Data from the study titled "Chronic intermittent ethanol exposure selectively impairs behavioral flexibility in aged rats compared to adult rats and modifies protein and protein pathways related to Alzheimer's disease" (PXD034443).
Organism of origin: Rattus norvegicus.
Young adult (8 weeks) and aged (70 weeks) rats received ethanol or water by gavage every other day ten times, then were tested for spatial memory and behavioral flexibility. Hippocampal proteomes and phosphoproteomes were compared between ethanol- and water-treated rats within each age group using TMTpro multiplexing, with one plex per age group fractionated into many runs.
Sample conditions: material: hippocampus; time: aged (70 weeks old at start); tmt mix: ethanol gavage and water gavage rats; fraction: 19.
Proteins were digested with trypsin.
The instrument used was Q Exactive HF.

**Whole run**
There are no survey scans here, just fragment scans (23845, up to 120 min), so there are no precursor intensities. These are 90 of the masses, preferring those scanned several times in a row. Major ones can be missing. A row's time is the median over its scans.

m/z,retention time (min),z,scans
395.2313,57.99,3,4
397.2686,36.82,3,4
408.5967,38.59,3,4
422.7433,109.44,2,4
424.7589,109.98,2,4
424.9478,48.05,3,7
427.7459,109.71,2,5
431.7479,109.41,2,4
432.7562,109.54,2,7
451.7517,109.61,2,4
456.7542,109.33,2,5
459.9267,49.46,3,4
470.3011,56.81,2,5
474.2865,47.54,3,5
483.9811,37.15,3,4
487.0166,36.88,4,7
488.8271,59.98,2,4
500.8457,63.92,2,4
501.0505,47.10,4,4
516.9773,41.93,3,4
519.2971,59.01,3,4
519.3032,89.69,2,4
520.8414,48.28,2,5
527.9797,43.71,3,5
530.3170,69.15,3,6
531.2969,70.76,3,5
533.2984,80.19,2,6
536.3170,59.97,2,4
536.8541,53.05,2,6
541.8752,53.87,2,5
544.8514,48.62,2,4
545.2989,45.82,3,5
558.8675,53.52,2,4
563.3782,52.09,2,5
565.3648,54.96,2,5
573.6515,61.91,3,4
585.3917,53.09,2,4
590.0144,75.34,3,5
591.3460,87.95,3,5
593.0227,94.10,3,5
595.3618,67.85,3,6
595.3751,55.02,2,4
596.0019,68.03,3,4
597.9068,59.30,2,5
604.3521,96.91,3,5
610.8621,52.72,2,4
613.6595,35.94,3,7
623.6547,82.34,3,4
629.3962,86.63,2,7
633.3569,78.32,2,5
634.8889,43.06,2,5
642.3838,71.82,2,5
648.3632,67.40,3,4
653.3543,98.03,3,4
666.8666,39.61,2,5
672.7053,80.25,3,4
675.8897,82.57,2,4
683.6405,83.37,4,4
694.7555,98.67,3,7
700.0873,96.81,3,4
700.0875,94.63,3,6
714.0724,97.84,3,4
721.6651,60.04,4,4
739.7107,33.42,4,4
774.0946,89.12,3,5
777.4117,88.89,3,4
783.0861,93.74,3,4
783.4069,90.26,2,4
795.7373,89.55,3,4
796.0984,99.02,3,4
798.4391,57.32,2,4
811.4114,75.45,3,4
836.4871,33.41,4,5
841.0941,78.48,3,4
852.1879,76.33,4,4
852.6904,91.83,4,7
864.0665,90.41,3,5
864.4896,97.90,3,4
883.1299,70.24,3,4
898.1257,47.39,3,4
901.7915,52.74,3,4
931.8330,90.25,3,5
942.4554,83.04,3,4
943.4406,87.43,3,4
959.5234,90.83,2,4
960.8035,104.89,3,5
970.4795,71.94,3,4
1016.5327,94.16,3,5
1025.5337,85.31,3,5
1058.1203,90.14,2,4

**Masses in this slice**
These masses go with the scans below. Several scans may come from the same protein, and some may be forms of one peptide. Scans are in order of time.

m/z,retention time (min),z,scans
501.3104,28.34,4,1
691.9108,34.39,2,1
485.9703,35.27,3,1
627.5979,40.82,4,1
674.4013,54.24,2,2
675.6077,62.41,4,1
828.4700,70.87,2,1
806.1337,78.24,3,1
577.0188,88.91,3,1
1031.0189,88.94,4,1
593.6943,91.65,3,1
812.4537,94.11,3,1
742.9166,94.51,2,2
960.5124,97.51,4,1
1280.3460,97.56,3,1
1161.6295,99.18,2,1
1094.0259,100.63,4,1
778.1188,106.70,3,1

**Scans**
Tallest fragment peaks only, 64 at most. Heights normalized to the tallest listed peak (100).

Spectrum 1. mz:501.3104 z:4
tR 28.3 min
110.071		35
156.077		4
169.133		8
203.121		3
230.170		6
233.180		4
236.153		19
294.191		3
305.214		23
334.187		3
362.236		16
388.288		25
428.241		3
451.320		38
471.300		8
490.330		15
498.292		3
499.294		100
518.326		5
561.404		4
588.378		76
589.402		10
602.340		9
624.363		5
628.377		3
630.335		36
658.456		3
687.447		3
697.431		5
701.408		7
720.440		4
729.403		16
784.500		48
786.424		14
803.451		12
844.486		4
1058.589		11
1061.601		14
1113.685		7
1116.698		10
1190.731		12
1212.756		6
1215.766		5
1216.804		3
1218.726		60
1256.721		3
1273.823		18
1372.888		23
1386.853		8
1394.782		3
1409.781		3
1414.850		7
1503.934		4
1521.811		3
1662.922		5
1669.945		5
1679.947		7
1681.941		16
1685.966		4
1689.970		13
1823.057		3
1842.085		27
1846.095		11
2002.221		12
Peaks accounted for: {"451.320": "y1 +K(tmtpro)", "588.378": "y2 +H", "687.447": "y3 +V", "784.500": "y4 +P", "1216.804": "y5 +K(tmtpro)", "1273.823": "y6 +G", "1372.888": "y7 +V", "1503.934": "y8 +M", "362.236": "b1 +(tmtpro)-G", "499.294": "b2 +H", "630.335": "b3 +M", "729.403": "b4 +V", "786.424": "b5 +G", "1218.726": "b6 +K(tmtpro)", "1414.850": "b8 +PV", "471.300": "a2", "602.340": "a3", "701.408": "a4", "1190.731": "a6", "1386.853": "a8", "2002.221": "parent", "334.187": "int(PVH)", "490.330": "int(GK(tmtpro))", "589.402": "int(VGK(tmtpro))", "720.440": "int(MVGK(tmtpro))", "110.071": "Imm-H", "305.214": "whole tag"}
Top candidate: (tmtpro)-GHMVGK(tmtpro)PVHK(tmtpro) 99%
Source protein: Connector enhancer of kinase suppressor of ras 2 (Cnksr2, Q9Z1T4)

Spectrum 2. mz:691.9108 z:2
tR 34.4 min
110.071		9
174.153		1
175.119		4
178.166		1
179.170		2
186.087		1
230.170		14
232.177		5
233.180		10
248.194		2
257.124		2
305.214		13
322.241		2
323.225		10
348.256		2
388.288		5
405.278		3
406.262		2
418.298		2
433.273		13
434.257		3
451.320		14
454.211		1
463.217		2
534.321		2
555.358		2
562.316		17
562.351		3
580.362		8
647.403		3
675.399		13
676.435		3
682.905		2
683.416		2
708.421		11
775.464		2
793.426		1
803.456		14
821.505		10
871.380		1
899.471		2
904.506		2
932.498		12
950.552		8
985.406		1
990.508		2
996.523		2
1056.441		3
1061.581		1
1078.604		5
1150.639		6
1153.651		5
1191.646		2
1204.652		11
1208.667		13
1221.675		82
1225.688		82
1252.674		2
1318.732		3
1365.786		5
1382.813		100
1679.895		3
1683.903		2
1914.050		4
Peaks accounted for: none made
Top candidate: none found

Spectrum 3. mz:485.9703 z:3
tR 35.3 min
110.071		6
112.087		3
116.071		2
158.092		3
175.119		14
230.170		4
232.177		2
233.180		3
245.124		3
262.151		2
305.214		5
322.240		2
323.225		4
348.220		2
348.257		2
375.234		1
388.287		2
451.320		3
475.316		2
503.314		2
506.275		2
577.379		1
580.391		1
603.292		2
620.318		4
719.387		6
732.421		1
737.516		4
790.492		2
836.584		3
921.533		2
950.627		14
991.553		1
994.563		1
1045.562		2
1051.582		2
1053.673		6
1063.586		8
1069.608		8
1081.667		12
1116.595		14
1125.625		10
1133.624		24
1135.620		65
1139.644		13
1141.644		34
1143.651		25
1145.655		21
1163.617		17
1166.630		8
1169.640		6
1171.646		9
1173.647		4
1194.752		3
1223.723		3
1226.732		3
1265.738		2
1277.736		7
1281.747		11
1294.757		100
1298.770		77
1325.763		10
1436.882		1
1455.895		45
Peaks accounted for: {"175.119": "y1 +R", "262.151": "y2 +S", "375.234": "y3 +I", "506.275": "y4 +M", "620.318": "y5 +N", "719.387": "y6 +V", "737.516": "b1 +(tmtpro)-K(tmtpro)", "836.584": "b2 +V", "950.627": "b3 +N", "1081.667": "b4 +M", "1194.752": "b5 +I", "158.092": "y1-NH3", "245.124": "y2-NH3", "603.292": "y5-NH3", "1053.673": "a4", "1455.895": "parent", "112.087": "Imm-R-NH3", "305.214": "whole tag"}
Top candidate: (tmtpro)-K(tmtpro)VNMISR 90%
Source protein: La ribonucleoprotein 1, translational regulator (Larp1, A0A8I6GJC3)

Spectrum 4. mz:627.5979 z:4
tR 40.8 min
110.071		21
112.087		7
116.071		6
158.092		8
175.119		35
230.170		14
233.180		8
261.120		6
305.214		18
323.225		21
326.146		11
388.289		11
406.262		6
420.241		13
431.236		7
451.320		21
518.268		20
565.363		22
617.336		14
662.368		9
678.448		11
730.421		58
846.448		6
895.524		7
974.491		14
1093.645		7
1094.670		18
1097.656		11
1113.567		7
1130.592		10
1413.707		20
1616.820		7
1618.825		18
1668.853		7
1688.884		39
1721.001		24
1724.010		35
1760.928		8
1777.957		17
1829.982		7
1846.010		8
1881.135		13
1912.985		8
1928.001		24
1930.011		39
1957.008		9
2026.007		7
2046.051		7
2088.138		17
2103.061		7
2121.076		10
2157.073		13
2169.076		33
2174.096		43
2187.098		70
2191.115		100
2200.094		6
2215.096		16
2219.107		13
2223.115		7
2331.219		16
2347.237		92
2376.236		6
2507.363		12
Peaks accounted for: {"175.119": "y1 +R", "431.236": "y4 +AGQ", "518.268": "y5 +S", "617.336": "y6 +V", "730.421": "y7 +L", "974.491": "y9 +ED", "1130.592": "y10 +R", "1413.707": "y13 +PGE", "1846.010": "y14 +K(tmtpro)", "2088.138": "y16 +LE", "420.241": "b1 +(tmtpro)-D", "662.368": "b3 +LE", "1094.670": "b4 +K(tmtpro)", "1777.957": "b10", "158.092": "y1-NH3", "1113.567": "y10-NH3", "1760.928": "b10-NH3", "2507.363": "parent", "112.087": "Imm-R-NH3", "305.214": "whole tag"}
Top candidate: (tmtpro)-DLEK(tmtpro)PGEREDLVSAGQR 99%
Source protein: Capping protein inhibiting regulator of actin dynamics (Cracd, A0ABK0LCY4)

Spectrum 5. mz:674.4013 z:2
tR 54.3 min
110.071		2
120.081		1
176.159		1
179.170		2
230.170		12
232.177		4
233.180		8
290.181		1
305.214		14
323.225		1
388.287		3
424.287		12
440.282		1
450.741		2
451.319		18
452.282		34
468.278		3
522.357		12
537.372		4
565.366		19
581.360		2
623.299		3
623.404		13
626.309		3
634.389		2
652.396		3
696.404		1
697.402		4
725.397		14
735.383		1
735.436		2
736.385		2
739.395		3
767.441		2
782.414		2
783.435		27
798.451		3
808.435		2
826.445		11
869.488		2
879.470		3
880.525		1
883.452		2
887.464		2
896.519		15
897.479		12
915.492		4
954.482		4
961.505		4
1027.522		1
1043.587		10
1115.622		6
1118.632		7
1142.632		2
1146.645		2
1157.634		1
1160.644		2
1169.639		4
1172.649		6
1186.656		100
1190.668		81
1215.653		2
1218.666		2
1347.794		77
Peaks accounted for: {"451.319": "y1 +K(tmtpro)", "696.404": "y4 +GGM", "783.435": "y5 +S", "896.519": "y6 +L", "452.282": "b1 +(tmtpro)-F", "565.366": "b2 +L", "652.396": "b3 +S", "897.479": "b6 +GGM", "634.389": "b3-H2O", "879.470": "b6-H2O", "424.287": "a1", "537.372": "a2", "869.488": "a6", "1347.794": "parent", "120.081": "Imm-F", "305.214": "whole tag"}
Top candidate: (tmtpro)-FLSGGMK(tmtpro) 85%
Source protein: Phospholipid-transporting ATPase ABCA3 (Abca3, A0A0G2K1Q8)

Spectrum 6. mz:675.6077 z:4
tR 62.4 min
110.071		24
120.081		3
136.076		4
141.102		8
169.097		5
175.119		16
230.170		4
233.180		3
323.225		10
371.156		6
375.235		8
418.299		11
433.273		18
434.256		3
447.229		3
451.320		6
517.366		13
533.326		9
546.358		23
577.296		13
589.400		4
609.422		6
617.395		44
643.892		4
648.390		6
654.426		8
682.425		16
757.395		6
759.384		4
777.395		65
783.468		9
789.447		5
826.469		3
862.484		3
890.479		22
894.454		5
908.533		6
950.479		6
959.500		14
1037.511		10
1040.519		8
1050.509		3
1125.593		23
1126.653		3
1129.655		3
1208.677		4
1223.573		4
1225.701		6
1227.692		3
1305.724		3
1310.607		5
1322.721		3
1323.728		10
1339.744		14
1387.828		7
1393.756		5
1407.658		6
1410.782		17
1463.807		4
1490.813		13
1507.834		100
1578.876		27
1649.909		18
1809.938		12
Peaks accounted for: {"175.119": "y1 +R", "682.425": "y6", "1225.701": "y12", "1339.744": "y13 +N", "1410.782": "y14 +A", "1507.834": "y15 +P", "1578.876": "y16 +A", "1649.909": "y17 +A", "1809.938": "y18 +C(cam)", "418.299": "b1 +(tmtpro)-L", "533.326": "b2 +D", "777.395": "b4 +ED", "890.479": "b5 +L", "1050.509": "b6 +C(cam)", "908.533": "y8-NH3", "1208.677": "y12-NH3", "1322.721": "y13-NH3", "1393.756": "y14-NH3", "1490.813": "y15-NH3", "759.384": "b4-H2O", "862.484": "a5", "141.102": "int(AP-CO)", "169.097": "int(AP)"}
Top candidate: (tmtpro)-LDEDLC(cam)AAPANGGSVSRPPVTLR 99%
Source protein: Poly(rC) binding protein 4 (Pcbp4, A0A8I5ZYH1)
Apparently also in the isolation window: (tmtpro)-QLAPSGESC(cam)IVSDSLR, 3+, precursor 675.02. Ions: y3 375.235, b2 546.358, y5 577.296, b3 617.395, y7 789.447

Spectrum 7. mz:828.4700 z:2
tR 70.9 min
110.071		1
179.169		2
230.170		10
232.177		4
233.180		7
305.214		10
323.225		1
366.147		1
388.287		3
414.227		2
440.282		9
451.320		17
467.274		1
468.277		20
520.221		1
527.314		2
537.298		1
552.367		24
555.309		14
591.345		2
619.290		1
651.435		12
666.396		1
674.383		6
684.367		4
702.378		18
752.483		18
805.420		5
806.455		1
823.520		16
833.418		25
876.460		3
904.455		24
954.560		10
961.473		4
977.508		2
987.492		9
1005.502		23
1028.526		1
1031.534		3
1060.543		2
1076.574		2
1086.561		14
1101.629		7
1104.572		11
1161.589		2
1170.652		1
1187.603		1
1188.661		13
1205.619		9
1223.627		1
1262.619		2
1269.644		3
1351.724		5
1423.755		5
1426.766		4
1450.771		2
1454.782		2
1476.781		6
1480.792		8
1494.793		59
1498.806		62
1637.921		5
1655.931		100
Peaks accounted for: {"451.320": "y1 +K(tmtpro)", "552.367": "y2 +T", "651.435": "y3 +V", "752.483": "y4 +T", "823.520": "y5 +A", "954.560": "y6 +M", "1101.629": "y7 +F", "1188.661": "y8 +S", "468.277": "b1 +(tmtpro)-Y", "555.309": "b2 +S", "702.378": "b3 +F", "833.418": "b4 +M", "904.455": "b5 +A", "1005.502": "b6 +T", "1104.572": "b7 +V", "1205.619": "b8 +T", "1170.652": "y8-H2O", "537.298": "b2-H2O", "684.367": "b3-H2O", "987.492": "b6-H2O", "1086.561": "b7-H2O", "1187.603": "b8-H2O", "440.282": "a1", "527.314": "a2", "674.383": "a3", "805.420": "a4", "876.460": "a5", "977.508": "a6", "1076.574": "a7", "1655.931": "parent", "366.147": "int(SFM)", "305.214": "whole tag"}
Top candidate: (tmtpro)-YSFMATVTK(tmtpro) 99%
Source protein: Adenosylhomocysteinase-like 1 (Ahcyl1, A0A8L2UQN5)

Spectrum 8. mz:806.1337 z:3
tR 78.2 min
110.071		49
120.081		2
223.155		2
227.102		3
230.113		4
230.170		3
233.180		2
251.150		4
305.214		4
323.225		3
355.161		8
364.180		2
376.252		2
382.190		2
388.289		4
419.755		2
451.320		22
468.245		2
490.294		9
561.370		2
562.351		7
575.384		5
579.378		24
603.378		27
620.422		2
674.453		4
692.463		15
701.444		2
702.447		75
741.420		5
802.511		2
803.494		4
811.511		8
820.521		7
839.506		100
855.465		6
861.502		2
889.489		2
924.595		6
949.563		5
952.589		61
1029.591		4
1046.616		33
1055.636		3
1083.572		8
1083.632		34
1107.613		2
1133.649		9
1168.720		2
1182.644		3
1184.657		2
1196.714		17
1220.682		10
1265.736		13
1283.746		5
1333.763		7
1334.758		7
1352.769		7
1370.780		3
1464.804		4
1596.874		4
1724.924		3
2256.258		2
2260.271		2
Peaks accounted for: {"451.320": "y1 +K(tmtpro)", "579.378": "y2 +Q", "692.463": "y3 +I", "820.521": "y4 +Q", "949.563": "y5 +E", "1046.616": "y6 +P", "1133.649": "y7 +S", "1220.682": "y8 +S", "1333.763": "y9 +L", "1464.804": "y10 +M", "376.252": "b1 +(tmtpro)-A", "490.294": "b2 +N", "603.378": "b3 +I", "702.447": "b4 +V", "839.506": "b5 +H", "952.589": "b6 +L", "1083.632": "b7 +M", "1196.714": "b8 +L", "1283.746": "b9 +S", "1370.780": "b10 +S", "1596.874": "b12 +PE", "1724.924": "b13 +Q", "561.370": "y2-H2O", "562.351": "y2-NH3", "674.453": "y3-H2O", "802.511": "y4-H2O", "803.494": "y4-NH3", "1029.591": "y6-NH3", "1265.736": "b9-H2O", "1352.769": "b10-H2O", "575.384": "a3", "811.511": "a5", "924.595": "a6", "1055.636": "a7", "1168.720": "a8", "223.155": "int(HL-CO)", "227.102": "int(PE)", "251.150": "int(HL)", "355.161": "int(PEQ)", "382.190": "int(HLM)", "468.245": "int(PEQI)", "110.071": "Imm-H", "305.214": "whole tag", "1334.758": "y9 isotope"}
Top candidate: (tmtpro)-ANIVHLMLSSPEQIQK(tmtpro) 99%
Source protein: Exportin-2 (Cse1l, A0ABK0L107)

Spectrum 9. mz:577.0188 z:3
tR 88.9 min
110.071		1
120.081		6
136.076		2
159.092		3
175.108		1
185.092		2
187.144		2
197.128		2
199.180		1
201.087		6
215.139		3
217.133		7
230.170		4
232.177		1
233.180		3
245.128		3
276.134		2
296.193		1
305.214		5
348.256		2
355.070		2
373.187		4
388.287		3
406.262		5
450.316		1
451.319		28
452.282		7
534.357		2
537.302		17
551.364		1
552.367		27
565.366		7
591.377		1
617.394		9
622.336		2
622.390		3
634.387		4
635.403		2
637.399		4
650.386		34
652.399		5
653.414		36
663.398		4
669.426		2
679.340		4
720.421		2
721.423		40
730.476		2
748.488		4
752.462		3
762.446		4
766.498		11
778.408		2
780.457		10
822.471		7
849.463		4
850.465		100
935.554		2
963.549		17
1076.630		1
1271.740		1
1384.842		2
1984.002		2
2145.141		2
Peaks accounted for: {"451.319": "y1 +K(tmtpro)", "552.367": "y2 +T", "653.414": "y3 +T", "766.498": "y4 +L", "406.262": "b1 +(tmtpro)-T", "537.302": "b2 +M", "650.386": "b3 +L", "721.423": "b4 +A", "850.465": "b5 +E", "963.549": "b6 +I", "1076.630": "b7 +L", "534.357": "y2-H2O", "635.403": "y3-H2O", "748.488": "y4-H2O", "622.390": "a3", "822.471": "a5", "935.554": "a6", "187.144": "int(LT-CO)", "197.128": "int(LT-H2O)", "201.087": "int(AE)", "215.139": "int(LT)", "305.214": "whole tag"}
Top candidate: (tmtpro)-TMLAEILTTK(tmtpro) 99%
Source protein: Sorting nexin 25 (Snx25, A0A8I5ZS17)

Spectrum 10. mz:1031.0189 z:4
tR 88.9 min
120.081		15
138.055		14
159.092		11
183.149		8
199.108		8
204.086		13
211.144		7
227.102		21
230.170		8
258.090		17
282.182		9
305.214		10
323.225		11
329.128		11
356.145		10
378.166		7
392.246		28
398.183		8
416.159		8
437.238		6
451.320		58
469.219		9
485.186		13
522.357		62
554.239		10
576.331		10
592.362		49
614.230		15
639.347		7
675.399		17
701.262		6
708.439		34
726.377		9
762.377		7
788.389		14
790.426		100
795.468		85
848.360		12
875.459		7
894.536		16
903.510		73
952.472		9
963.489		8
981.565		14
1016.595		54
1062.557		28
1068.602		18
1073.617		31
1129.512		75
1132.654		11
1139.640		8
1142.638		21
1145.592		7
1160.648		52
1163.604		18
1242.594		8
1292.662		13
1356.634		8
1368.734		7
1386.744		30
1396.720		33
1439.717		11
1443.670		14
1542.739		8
Peaks accounted for: {"451.320": "y1 +K(tmtpro)", "522.357": "y2 +A", "708.439": "y3 +W", "795.468": "y4 +S", "894.536": "y5 +V", "981.565": "y6 +S", "1068.602": "y7 +S", "1139.640": "y8 +A", "1396.720": "y10 +PC(cam)", "392.246": "b1 +(tmtpro)-S", "576.331": "b3 +PS", "675.399": "b4 +V", "790.426": "b5 +D", "903.510": "b6 +L", "1016.595": "b7 +L", "1073.617": "b8 +G", "1160.648": "b9 +S", "1386.744": "b11 +PE", "1142.638": "b9-H2O", "1368.734": "b11-H2O", "1132.654": "a9", "183.149": "int(PL-CO)", "199.108": "int(PE-CO)", "211.144": "int(PL)", "227.102": "int(PE)", "258.090": "int(PC(cam))", "282.182": "int(PLA)", "329.128": "int(PC(cam)A)", "356.145": "int(PEE)", "416.159": "int(PC(cam)AS)", "437.238": "int(PEPL)", "485.186": "int(PEEE)", "614.230": "int(PEEEE)", "639.347": "int(PLATQQ)", "159.092": "Imm-W", "305.214": "whole tag"}
Top candidate: (tmtpro)-SPSVDLLGSPEPLATQQSPEEEEPC(cam)ASSVSWAK(tmtpro) 99%
Source protein: Mitochondrial antiviral-signaling protein (Mavs, Q66HG9)

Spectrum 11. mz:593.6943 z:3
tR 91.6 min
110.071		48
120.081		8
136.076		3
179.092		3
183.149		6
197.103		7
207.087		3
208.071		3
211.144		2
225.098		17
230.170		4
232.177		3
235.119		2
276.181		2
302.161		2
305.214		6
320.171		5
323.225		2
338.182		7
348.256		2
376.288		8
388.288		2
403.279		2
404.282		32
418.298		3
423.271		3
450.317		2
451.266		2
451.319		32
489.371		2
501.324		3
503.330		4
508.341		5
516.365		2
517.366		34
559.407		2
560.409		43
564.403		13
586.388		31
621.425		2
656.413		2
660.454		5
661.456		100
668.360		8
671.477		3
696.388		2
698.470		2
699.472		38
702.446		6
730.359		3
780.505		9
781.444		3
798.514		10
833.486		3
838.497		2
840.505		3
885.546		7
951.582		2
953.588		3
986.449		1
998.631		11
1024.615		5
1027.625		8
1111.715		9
Peaks accounted for: {"451.319": "y1 +K(tmtpro)", "564.403": "y2 +I", "661.456": "y3 +P", "798.514": "y4 +H", "885.546": "y5 +S", "998.631": "y6 +L", "1111.715": "y7 +I", "404.282": "b1 +(tmtpro)-V", "517.366": "b2 +I", "668.360": "b3 +C(triox)", "781.444": "b4 +I", "780.505": "y4-H2O", "376.288": "a1", "489.371": "a2", "183.149": "int(PI-CO)", "197.103": "int(SH-CO)", "207.087": "int(SH-H2O)", "211.144": "int(PI)", "225.098": "int(SH)", "235.119": "int(HP)", "320.171": "int(LSH-H2O)", "338.182": "int(LSH)", "451.266": "int(ILSH)", "110.071": "Imm-H", "305.214": "whole tag"}
Top candidate: (tmtpro)-VIC(triox)ILSHPIK(tmtpro) 90%
Source protein: Rab GDP dissociation inhibitor beta (Gdi2, P50399)

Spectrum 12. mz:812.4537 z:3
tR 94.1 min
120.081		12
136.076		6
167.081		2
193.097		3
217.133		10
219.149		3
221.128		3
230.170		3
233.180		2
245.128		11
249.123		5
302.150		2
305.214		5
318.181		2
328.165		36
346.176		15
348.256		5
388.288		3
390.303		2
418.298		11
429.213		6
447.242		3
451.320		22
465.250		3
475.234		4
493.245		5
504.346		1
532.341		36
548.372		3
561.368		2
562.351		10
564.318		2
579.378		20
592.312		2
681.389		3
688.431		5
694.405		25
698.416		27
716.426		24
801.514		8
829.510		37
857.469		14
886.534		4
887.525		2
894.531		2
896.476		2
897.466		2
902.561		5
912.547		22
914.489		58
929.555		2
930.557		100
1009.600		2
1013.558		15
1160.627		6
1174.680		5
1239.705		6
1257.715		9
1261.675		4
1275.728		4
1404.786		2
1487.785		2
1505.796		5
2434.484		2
Peaks accounted for: {"451.320": "y1 +K(tmtpro)", "579.378": "y2 +Q", "694.405": "y3 +D", "857.469": "y4 +Y", "914.489": "y5 +G", "1013.558": "y6 +V", "1160.627": "y7 +F", "1261.675": "y8 +T", "1505.796": "y10 +PF", "418.298": "b1 +(tmtpro)-L", "532.341": "b2 +N", "716.426": "b4 +PS", "829.510": "b5 +L", "930.557": "b6 +T", "1174.680": "b8 +PF", "1275.728": "b9 +T", "561.368": "y2-H2O", "562.351": "y2-NH3", "896.476": "y5-H2O", "897.466": "y5-NH3", "1487.785": "y10-H2O", "698.416": "b4-H2O", "912.547": "b6-H2O", "1009.600": "b7-H2O", "1257.715": "b9-H2O", "1404.786": "b10-H2O", "390.303": "a1", "504.346": "a2", "688.431": "a4", "801.514": "a5", "902.561": "a6", "217.133": "int(PF-CO)", "221.128": "int(FT-CO)", "245.128": "int(PF)", "249.123": "int(FT)", "328.165": "int(TPF-H2O)", "346.176": "int(TPF)", "493.245": "int(PFTF)", "592.312": "int(PFTFV)", "120.081": "Imm-F", "136.076": "Imm-Y", "305.214": "whole tag"}
Top candidate: (tmtpro)-LNPSLTPFTFVGYDQK(tmtpro) 99%
Source protein: Carbonic anhydrase 4 (Ca4, P48284)

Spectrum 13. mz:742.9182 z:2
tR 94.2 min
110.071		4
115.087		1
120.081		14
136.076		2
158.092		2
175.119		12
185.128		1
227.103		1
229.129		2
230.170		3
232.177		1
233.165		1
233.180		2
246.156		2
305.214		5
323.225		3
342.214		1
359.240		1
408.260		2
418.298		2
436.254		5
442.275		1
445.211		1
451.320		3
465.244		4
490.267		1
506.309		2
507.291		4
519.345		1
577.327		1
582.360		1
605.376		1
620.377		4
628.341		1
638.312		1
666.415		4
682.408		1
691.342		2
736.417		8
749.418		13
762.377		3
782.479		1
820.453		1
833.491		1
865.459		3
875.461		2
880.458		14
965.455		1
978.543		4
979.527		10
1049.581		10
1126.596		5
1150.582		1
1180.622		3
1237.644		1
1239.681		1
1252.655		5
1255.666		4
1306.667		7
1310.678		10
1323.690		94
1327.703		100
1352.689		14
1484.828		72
Peaks accounted for: {"175.119": "y1 +R", "246.156": "y2 +A", "359.240": "y3 +L", "506.309": "y4 +F", "605.376": "y5 +V", "736.417": "y6 +M", "865.459": "y7 +E", "978.543": "y8 +L", "1049.581": "y9 +A", "436.254": "b1 +(tmtpro)-M", "507.291": "b2 +A", "620.377": "b3 +L", "749.418": "b4 +E", "880.458": "b5 +M", "979.527": "b6 +V", "1126.596": "b7 +F", "1239.681": "b8 +L", "158.092": "y1-NH3", "229.129": "y2-NH3", "342.214": "y3-NH3", "408.260": "a1", "1484.828": "parent", "445.211": "int(ALEM)", "120.081": "Imm-F", "305.214": "whole tag"}
Top candidate: (tmtpro)-MALEMVFLAR 99%
Source protein: Agrin (Agrn, P25304)

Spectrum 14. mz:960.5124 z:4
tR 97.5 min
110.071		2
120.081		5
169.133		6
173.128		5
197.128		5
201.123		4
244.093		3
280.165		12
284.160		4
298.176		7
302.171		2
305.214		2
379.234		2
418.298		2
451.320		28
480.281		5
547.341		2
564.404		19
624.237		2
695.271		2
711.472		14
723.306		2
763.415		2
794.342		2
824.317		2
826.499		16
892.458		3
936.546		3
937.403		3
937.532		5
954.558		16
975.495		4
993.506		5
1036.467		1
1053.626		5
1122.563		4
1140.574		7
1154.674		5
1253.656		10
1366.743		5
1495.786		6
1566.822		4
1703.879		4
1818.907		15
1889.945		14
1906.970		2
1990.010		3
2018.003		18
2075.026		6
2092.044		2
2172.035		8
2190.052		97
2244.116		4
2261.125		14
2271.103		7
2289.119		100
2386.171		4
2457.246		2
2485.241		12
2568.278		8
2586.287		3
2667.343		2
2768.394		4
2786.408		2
Peaks accounted for: {"451.320": "y1 +K(tmtpro)", "564.404": "y2 +L", "711.472": "y3 +F", "826.499": "y4 +D", "954.558": "y5 +Q", "1053.626": "y6 +V", "1154.674": "y7 +T", "418.298": "b1 +(tmtpro)-L", "547.341": "b2 +E", "763.415": "b4 +SE", "892.458": "b5 +E", "993.506": "b6 +T", "1140.574": "b7 +F", "1253.656": "b8 +I", "1366.743": "b9 +L", "1495.786": "b10 +E", "1566.822": "b11 +A", "1703.879": "b12 +H", "1818.907": "b13 +D", "1889.945": "b14 +A", "2018.003": "b15 +Q", "2075.026": "b16 +G", "2190.052": "b17 +D", "2289.119": "b18 +V", "2386.171": "b19 +P", "2485.241": "b20 +V", "2586.287": "b21 +T", "2786.408": "b23 +VT", "936.546": "y5-H2O", "937.532": "y5-NH3", "975.495": "b6-H2O", "1122.563": "b7-H2O", "2172.035": "b17-H2O", "2271.103": "b18-H2O", "2568.278": "b21-H2O", "2667.343": "b22-H2O", "2768.394": "b23-H2O", "1990.010": "a15", "2261.125": "a18", "2457.246": "a20", "169.133": "int(VP-CO)", "173.128": "int(VT-CO)", "197.128": "int(VP)", "201.123": "int(VT)", "244.093": "int(QD)", "280.165": "int(PVT-H2O)", "284.160": "int(TVT-H2O)", "298.176": "int(PVT)", "302.171": "int(TVT)", "110.071": "Imm-H", "120.081": "Imm-F", "305.214": "whole tag"}
Top candidate: (tmtpro)-LESEETFILEAHDAQGDVPVTVTVQDFLK(tmtpro) 99%
Source protein: Complement C3 (C3, P01026)

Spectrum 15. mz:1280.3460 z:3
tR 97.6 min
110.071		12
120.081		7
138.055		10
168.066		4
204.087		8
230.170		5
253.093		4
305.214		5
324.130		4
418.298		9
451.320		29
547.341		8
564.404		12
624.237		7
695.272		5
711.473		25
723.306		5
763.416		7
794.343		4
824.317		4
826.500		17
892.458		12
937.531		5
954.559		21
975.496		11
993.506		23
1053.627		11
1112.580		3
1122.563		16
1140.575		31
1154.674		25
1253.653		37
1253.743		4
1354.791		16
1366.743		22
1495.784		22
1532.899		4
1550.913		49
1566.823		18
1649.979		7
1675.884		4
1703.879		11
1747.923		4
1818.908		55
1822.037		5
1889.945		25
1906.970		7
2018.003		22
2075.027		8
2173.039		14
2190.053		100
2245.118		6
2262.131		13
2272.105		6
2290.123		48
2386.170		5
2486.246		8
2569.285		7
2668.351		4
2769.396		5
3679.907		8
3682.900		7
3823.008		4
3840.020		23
The same neutral mass as scan 14, at another charge and at about the same time. The peaks in common include scan 14's b19, y1, y2, y3, y4, y5, y6 and y7.
Peaks accounted for: {"451.320": "y1 +K(tmtpro)", "564.404": "y2 +L", "711.473": "y3 +F", "826.500": "y4 +D", "954.559": "y5 +Q", "1053.627": "y6 +V", "1154.674": "y7 +T", "1253.743": "y8 +V", "1354.791": "y9 +T", "1550.913": "y11 +PV", "1649.979": "y12 +V", "1822.037": "y14 +GD", "418.298": "b1 +(tmtpro)-L", "547.341": "b2 +E", "763.416": "b4 +SE", "892.458": "b5 +E", "993.506": "b6 +T", "1140.575": "b7 +F", "1253.653": "b8 +I", "1366.743": "b9 +L", "1495.784": "b10 +E", "1566.823": "b11 +A", "1703.879": "b12 +H", "1818.908": "b13 +D", "1889.945": "b14 +A", "2018.003": "b15 +Q", "2075.027": "b16 +G", "2190.053": "b17 +D", "2386.170": "b19 +VP", "937.531": "y5-NH3", "1532.899": "y11-H2O", "975.496": "b6-H2O", "1122.563": "b7-H2O", "2173.039": "b17-NH3", "2272.105": "b18-NH3", "2569.285": "b21-NH3", "2668.351": "b22-NH3", "2769.396": "b23-NH3", "1112.580": "a7", "1675.884": "a12", "253.093": "int(HD)", "324.130": "int(AHD)", "110.071": "Imm-H", "120.081": "Imm-F", "305.214": "whole tag"}
Top candidate: (tmtpro)-LESEETFILEAHDAQGDVPVTVTVQDFLK(tmtpro) 99%
Source protein: Complement C3 (C3, P01026)

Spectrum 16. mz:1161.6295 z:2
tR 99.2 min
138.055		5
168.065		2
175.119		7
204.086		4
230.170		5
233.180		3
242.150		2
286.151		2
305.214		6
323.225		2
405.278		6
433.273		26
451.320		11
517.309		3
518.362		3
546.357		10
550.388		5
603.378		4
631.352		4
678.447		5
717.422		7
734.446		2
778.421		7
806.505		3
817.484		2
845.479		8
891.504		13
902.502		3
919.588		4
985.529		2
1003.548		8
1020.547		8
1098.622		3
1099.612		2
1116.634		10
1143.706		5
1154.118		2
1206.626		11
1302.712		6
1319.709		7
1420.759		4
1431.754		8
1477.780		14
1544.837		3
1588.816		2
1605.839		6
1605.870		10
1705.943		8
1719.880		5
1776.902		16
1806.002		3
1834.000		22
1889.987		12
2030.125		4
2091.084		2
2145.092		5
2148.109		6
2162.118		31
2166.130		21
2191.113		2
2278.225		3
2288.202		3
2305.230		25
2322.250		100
Peaks accounted for: {"175.119": "y1 +R", "517.309": "y4 +TLQ", "631.352": "y5 +N", "778.421": "y6 +F", "891.504": "y7 +L", "1020.547": "y8 +E", "1206.626": "y9 +W", "1319.709": "y10 +L", "1420.759": "y11 +T", "1477.780": "y12 +G", "1605.839": "y13 +Q", "1719.880": "y14 +N", "1776.902": "y15 +G", "1889.987": "y16 +L", "433.273": "b1 +(tmtpro)-Q", "546.357": "b2 +L", "603.378": "b3 +G", "717.422": "b4 +N", "845.479": "b5 +Q", "902.502": "b6 +G", "1003.548": "b7 +T", "1116.634": "b8 +L", "1302.712": "b9 +W", "1431.754": "b10 +E", "1544.837": "b11 +L", "286.151": "y2-NH3", "1588.816": "y13-NH3", "985.529": "b7-H2O", "1098.622": "b8-H2O", "1099.612": "b8-NH3", "405.278": "a1", "518.362": "a2", "817.484": "a5", "2322.250": "parent", "242.150": "int(LQ)", "305.214": "whole tag"}
Top candidate: (tmtpro)-QLGNQGTLWELFNTLQR 99%
Source protein: Mitochondrial antiviral-signaling protein (Mavs, Q66HG9)

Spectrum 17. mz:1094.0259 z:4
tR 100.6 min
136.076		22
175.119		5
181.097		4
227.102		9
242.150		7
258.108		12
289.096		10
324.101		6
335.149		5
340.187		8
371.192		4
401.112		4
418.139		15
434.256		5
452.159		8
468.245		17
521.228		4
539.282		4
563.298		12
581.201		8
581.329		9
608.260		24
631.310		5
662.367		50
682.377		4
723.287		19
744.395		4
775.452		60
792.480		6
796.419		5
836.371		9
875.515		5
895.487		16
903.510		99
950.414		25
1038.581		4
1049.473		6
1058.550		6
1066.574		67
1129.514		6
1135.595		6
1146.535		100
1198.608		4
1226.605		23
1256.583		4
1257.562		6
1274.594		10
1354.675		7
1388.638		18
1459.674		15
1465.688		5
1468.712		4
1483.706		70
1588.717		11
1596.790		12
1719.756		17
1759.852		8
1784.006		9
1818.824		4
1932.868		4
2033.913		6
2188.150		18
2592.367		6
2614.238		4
Peaks accounted for: {"175.119": "y1 +R", "335.149": "y2 +C(cam)", "521.228": "y3 +W", "608.260": "y4 +S", "723.287": "y5 +D", "836.371": "y6 +I", "950.414": "y7 +N", "1049.473": "y8 +V", "1146.535": "y9 +P", "1274.594": "y10 +Q", "1388.638": "y11 +N", "1459.674": "y12 +A", "1588.717": "y13 +E", "1719.756": "y14 +M", "1818.824": "y15 +V", "1932.868": "y16 +N", "2033.913": "y17 +T", "2614.238": "y22", "434.256": "b1 +(tmtpro)-E", "563.298": "b2 +E", "662.367": "b3 +V", "775.452": "b4 +L", "903.510": "b5 +Q", "1066.574": "b6 +Y", "1226.605": "b7 +C(cam)", "1483.706": "b9 +QE", "1596.790": "b10 +I", "1759.852": "b11 +Y", "1129.514": "y9-NH3", "1256.583": "y10-H2O", "1257.562": "y10-NH3", "1465.688": "b9-H2O", "875.515": "a5", "1038.581": "a6", "1198.608": "a7", "227.102": "int(PE)", "242.150": "int(LQ)", "258.108": "int(QE)", "289.096": "int(C(cam)Q)", "324.101": "int(YC(cam))", "340.187": "int(PEL)", "371.192": "int(QEI)", "418.139": "int(C(cam)QE)", "452.159": "int(QYC(cam))", "468.245": "int(PELQ)", "539.282": "int(PVNID)", "581.201": "int(YC(cam)QE)", "581.329": "int(PELQI)", "682.377": "int(PELQIT)", "136.076": "Imm-Y"}
Top candidate: (tmtpro)-EEVLQYC(cam)QEIYPELQITNVMEANQPVNIDSWC(cam)R 99%
Source protein: Amyloid beta precursor like protein 2 (Aplp2, P15943)

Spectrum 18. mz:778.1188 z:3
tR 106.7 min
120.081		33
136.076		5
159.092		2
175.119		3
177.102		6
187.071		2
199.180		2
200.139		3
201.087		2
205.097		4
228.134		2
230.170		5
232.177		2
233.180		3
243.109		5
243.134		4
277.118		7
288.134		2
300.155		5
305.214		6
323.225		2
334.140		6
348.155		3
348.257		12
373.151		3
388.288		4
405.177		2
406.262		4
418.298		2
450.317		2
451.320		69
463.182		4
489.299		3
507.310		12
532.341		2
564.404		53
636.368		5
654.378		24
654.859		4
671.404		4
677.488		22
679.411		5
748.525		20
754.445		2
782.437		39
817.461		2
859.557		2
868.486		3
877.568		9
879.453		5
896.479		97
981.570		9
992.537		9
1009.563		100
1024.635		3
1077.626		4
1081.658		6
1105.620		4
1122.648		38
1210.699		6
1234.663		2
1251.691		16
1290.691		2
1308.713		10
Peaks accounted for: {"451.320": "y1 +K(tmtpro)", "564.404": "y2 +L", "677.488": "y3 +L", "748.525": "y4 +A", "877.568": "y5 +E", "1024.635": "y6 +F", "1081.658": "y7 +G", "1210.699": "y8 +E", "406.262": "b1 +(tmtpro)-T", "507.310": "b2 +T", "654.378": "b3 +F", "782.437": "b4 +Q", "896.479": "b5 +N", "1009.563": "b6 +L", "1122.648": "b7 +I", "1251.691": "b8 +E", "1308.713": "b9 +G", "859.557": "y5-H2O", "489.299": "b2-H2O", "636.368": "b3-H2O", "879.453": "b5-NH3", "992.537": "b6-NH3", "1105.620": "b7-NH3", "1234.663": "b8-NH3", "1290.691": "b9-H2O", "754.445": "a4", "868.486": "a5", "981.570": "a6", "177.102": "int(GF-CO)", "187.071": "int(EG)", "200.139": "int(NL-CO)", "201.087": "int(EA)", "205.097": "int(GF)", "228.134": "int(NL)", "243.109": "int(QN)", "243.134": "int(IE)", "277.118": "int(FE)", "300.155": "int(IEG)", "334.140": "int(EGF)", "348.155": "int(FEA)", "405.177": "int(GFEA)", "463.182": "int(EGFE)", "120.081": "Imm-F", "305.214": "whole tag"}
Top candidate: (tmtpro)-TTFQNLIEGFEALLK(tmtpro) 99%
Source protein: Tyrosine-protein kinase (Jak1, A6JRN2)

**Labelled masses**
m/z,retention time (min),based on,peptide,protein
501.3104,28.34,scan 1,(tmtpro)-GHMVGK(tmtpro)PVHK(tmtpro),Cnksr2
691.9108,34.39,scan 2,unlabelled,-
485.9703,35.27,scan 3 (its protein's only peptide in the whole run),(tmtpro)-K(tmtpro)VNMISR,Larp1 (rests on one peptide)
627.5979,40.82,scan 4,(tmtpro)-DLEK(tmtpro)PGEREDLVSAGQR,Cracd
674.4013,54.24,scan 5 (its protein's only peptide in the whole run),(tmtpro)-FLSGGMK(tmtpro),Abca3 (rests on one peptide)
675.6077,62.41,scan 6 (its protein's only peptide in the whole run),(tmtpro)-LDEDLC(cam)AAPANGGSVSRPPVTLR,Pcbp4 (rests on one peptide)
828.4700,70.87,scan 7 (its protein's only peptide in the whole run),(tmtpro)-YSFMATVTK(tmtpro),Ahcyl1 (rests on one peptide)
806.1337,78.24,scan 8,(tmtpro)-ANIVHLMLSSPEQIQK(tmtpro),Cse1l
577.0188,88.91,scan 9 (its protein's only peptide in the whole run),(tmtpro)-TMLAEILTTK(tmtpro),Snx25 (rests on one peptide)
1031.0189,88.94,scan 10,(tmtpro)-SPSVDLLGSPEPLATQQSPEEEEPC(cam)ASSVSWAK(tmtpro),Mavs
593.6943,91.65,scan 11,(tmtpro)-VIC(triox)ILSHPIK(tmtpro),Gdi2
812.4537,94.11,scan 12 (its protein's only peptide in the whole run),(tmtpro)-LNPSLTPFTFVGYDQK(tmtpro),Ca4 (rests on one peptide)
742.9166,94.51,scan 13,(tmtpro)-MALEMVFLAR,Agrn
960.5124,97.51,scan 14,(tmtpro)-LESEETFILEAHDAQGDVPVTVTVQDFLK(tmtpro),C3
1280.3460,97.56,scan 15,(tmtpro)-LESEETFILEAHDAQGDVPVTVTVQDFLK(tmtpro),C3
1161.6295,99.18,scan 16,(tmtpro)-QLGNQGTLWELFNTLQR,Mavs
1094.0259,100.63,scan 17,(tmtpro)-EEVLQYC(cam)QEIYPELQITNVMEANQPVNIDSWC(cam)R,Aplp2
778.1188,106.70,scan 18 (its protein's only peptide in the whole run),(tmtpro)-TTFQNLIEGFEALLK(tmtpro),Jak1 (rests on one peptide)

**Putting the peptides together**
- Scans 10 and 16: 2 peptides of Mitochondrial antiviral-signaling protein (Mavs, Q66HG9). These scans cover residues 48-64 and 450-482 of its 507 residues.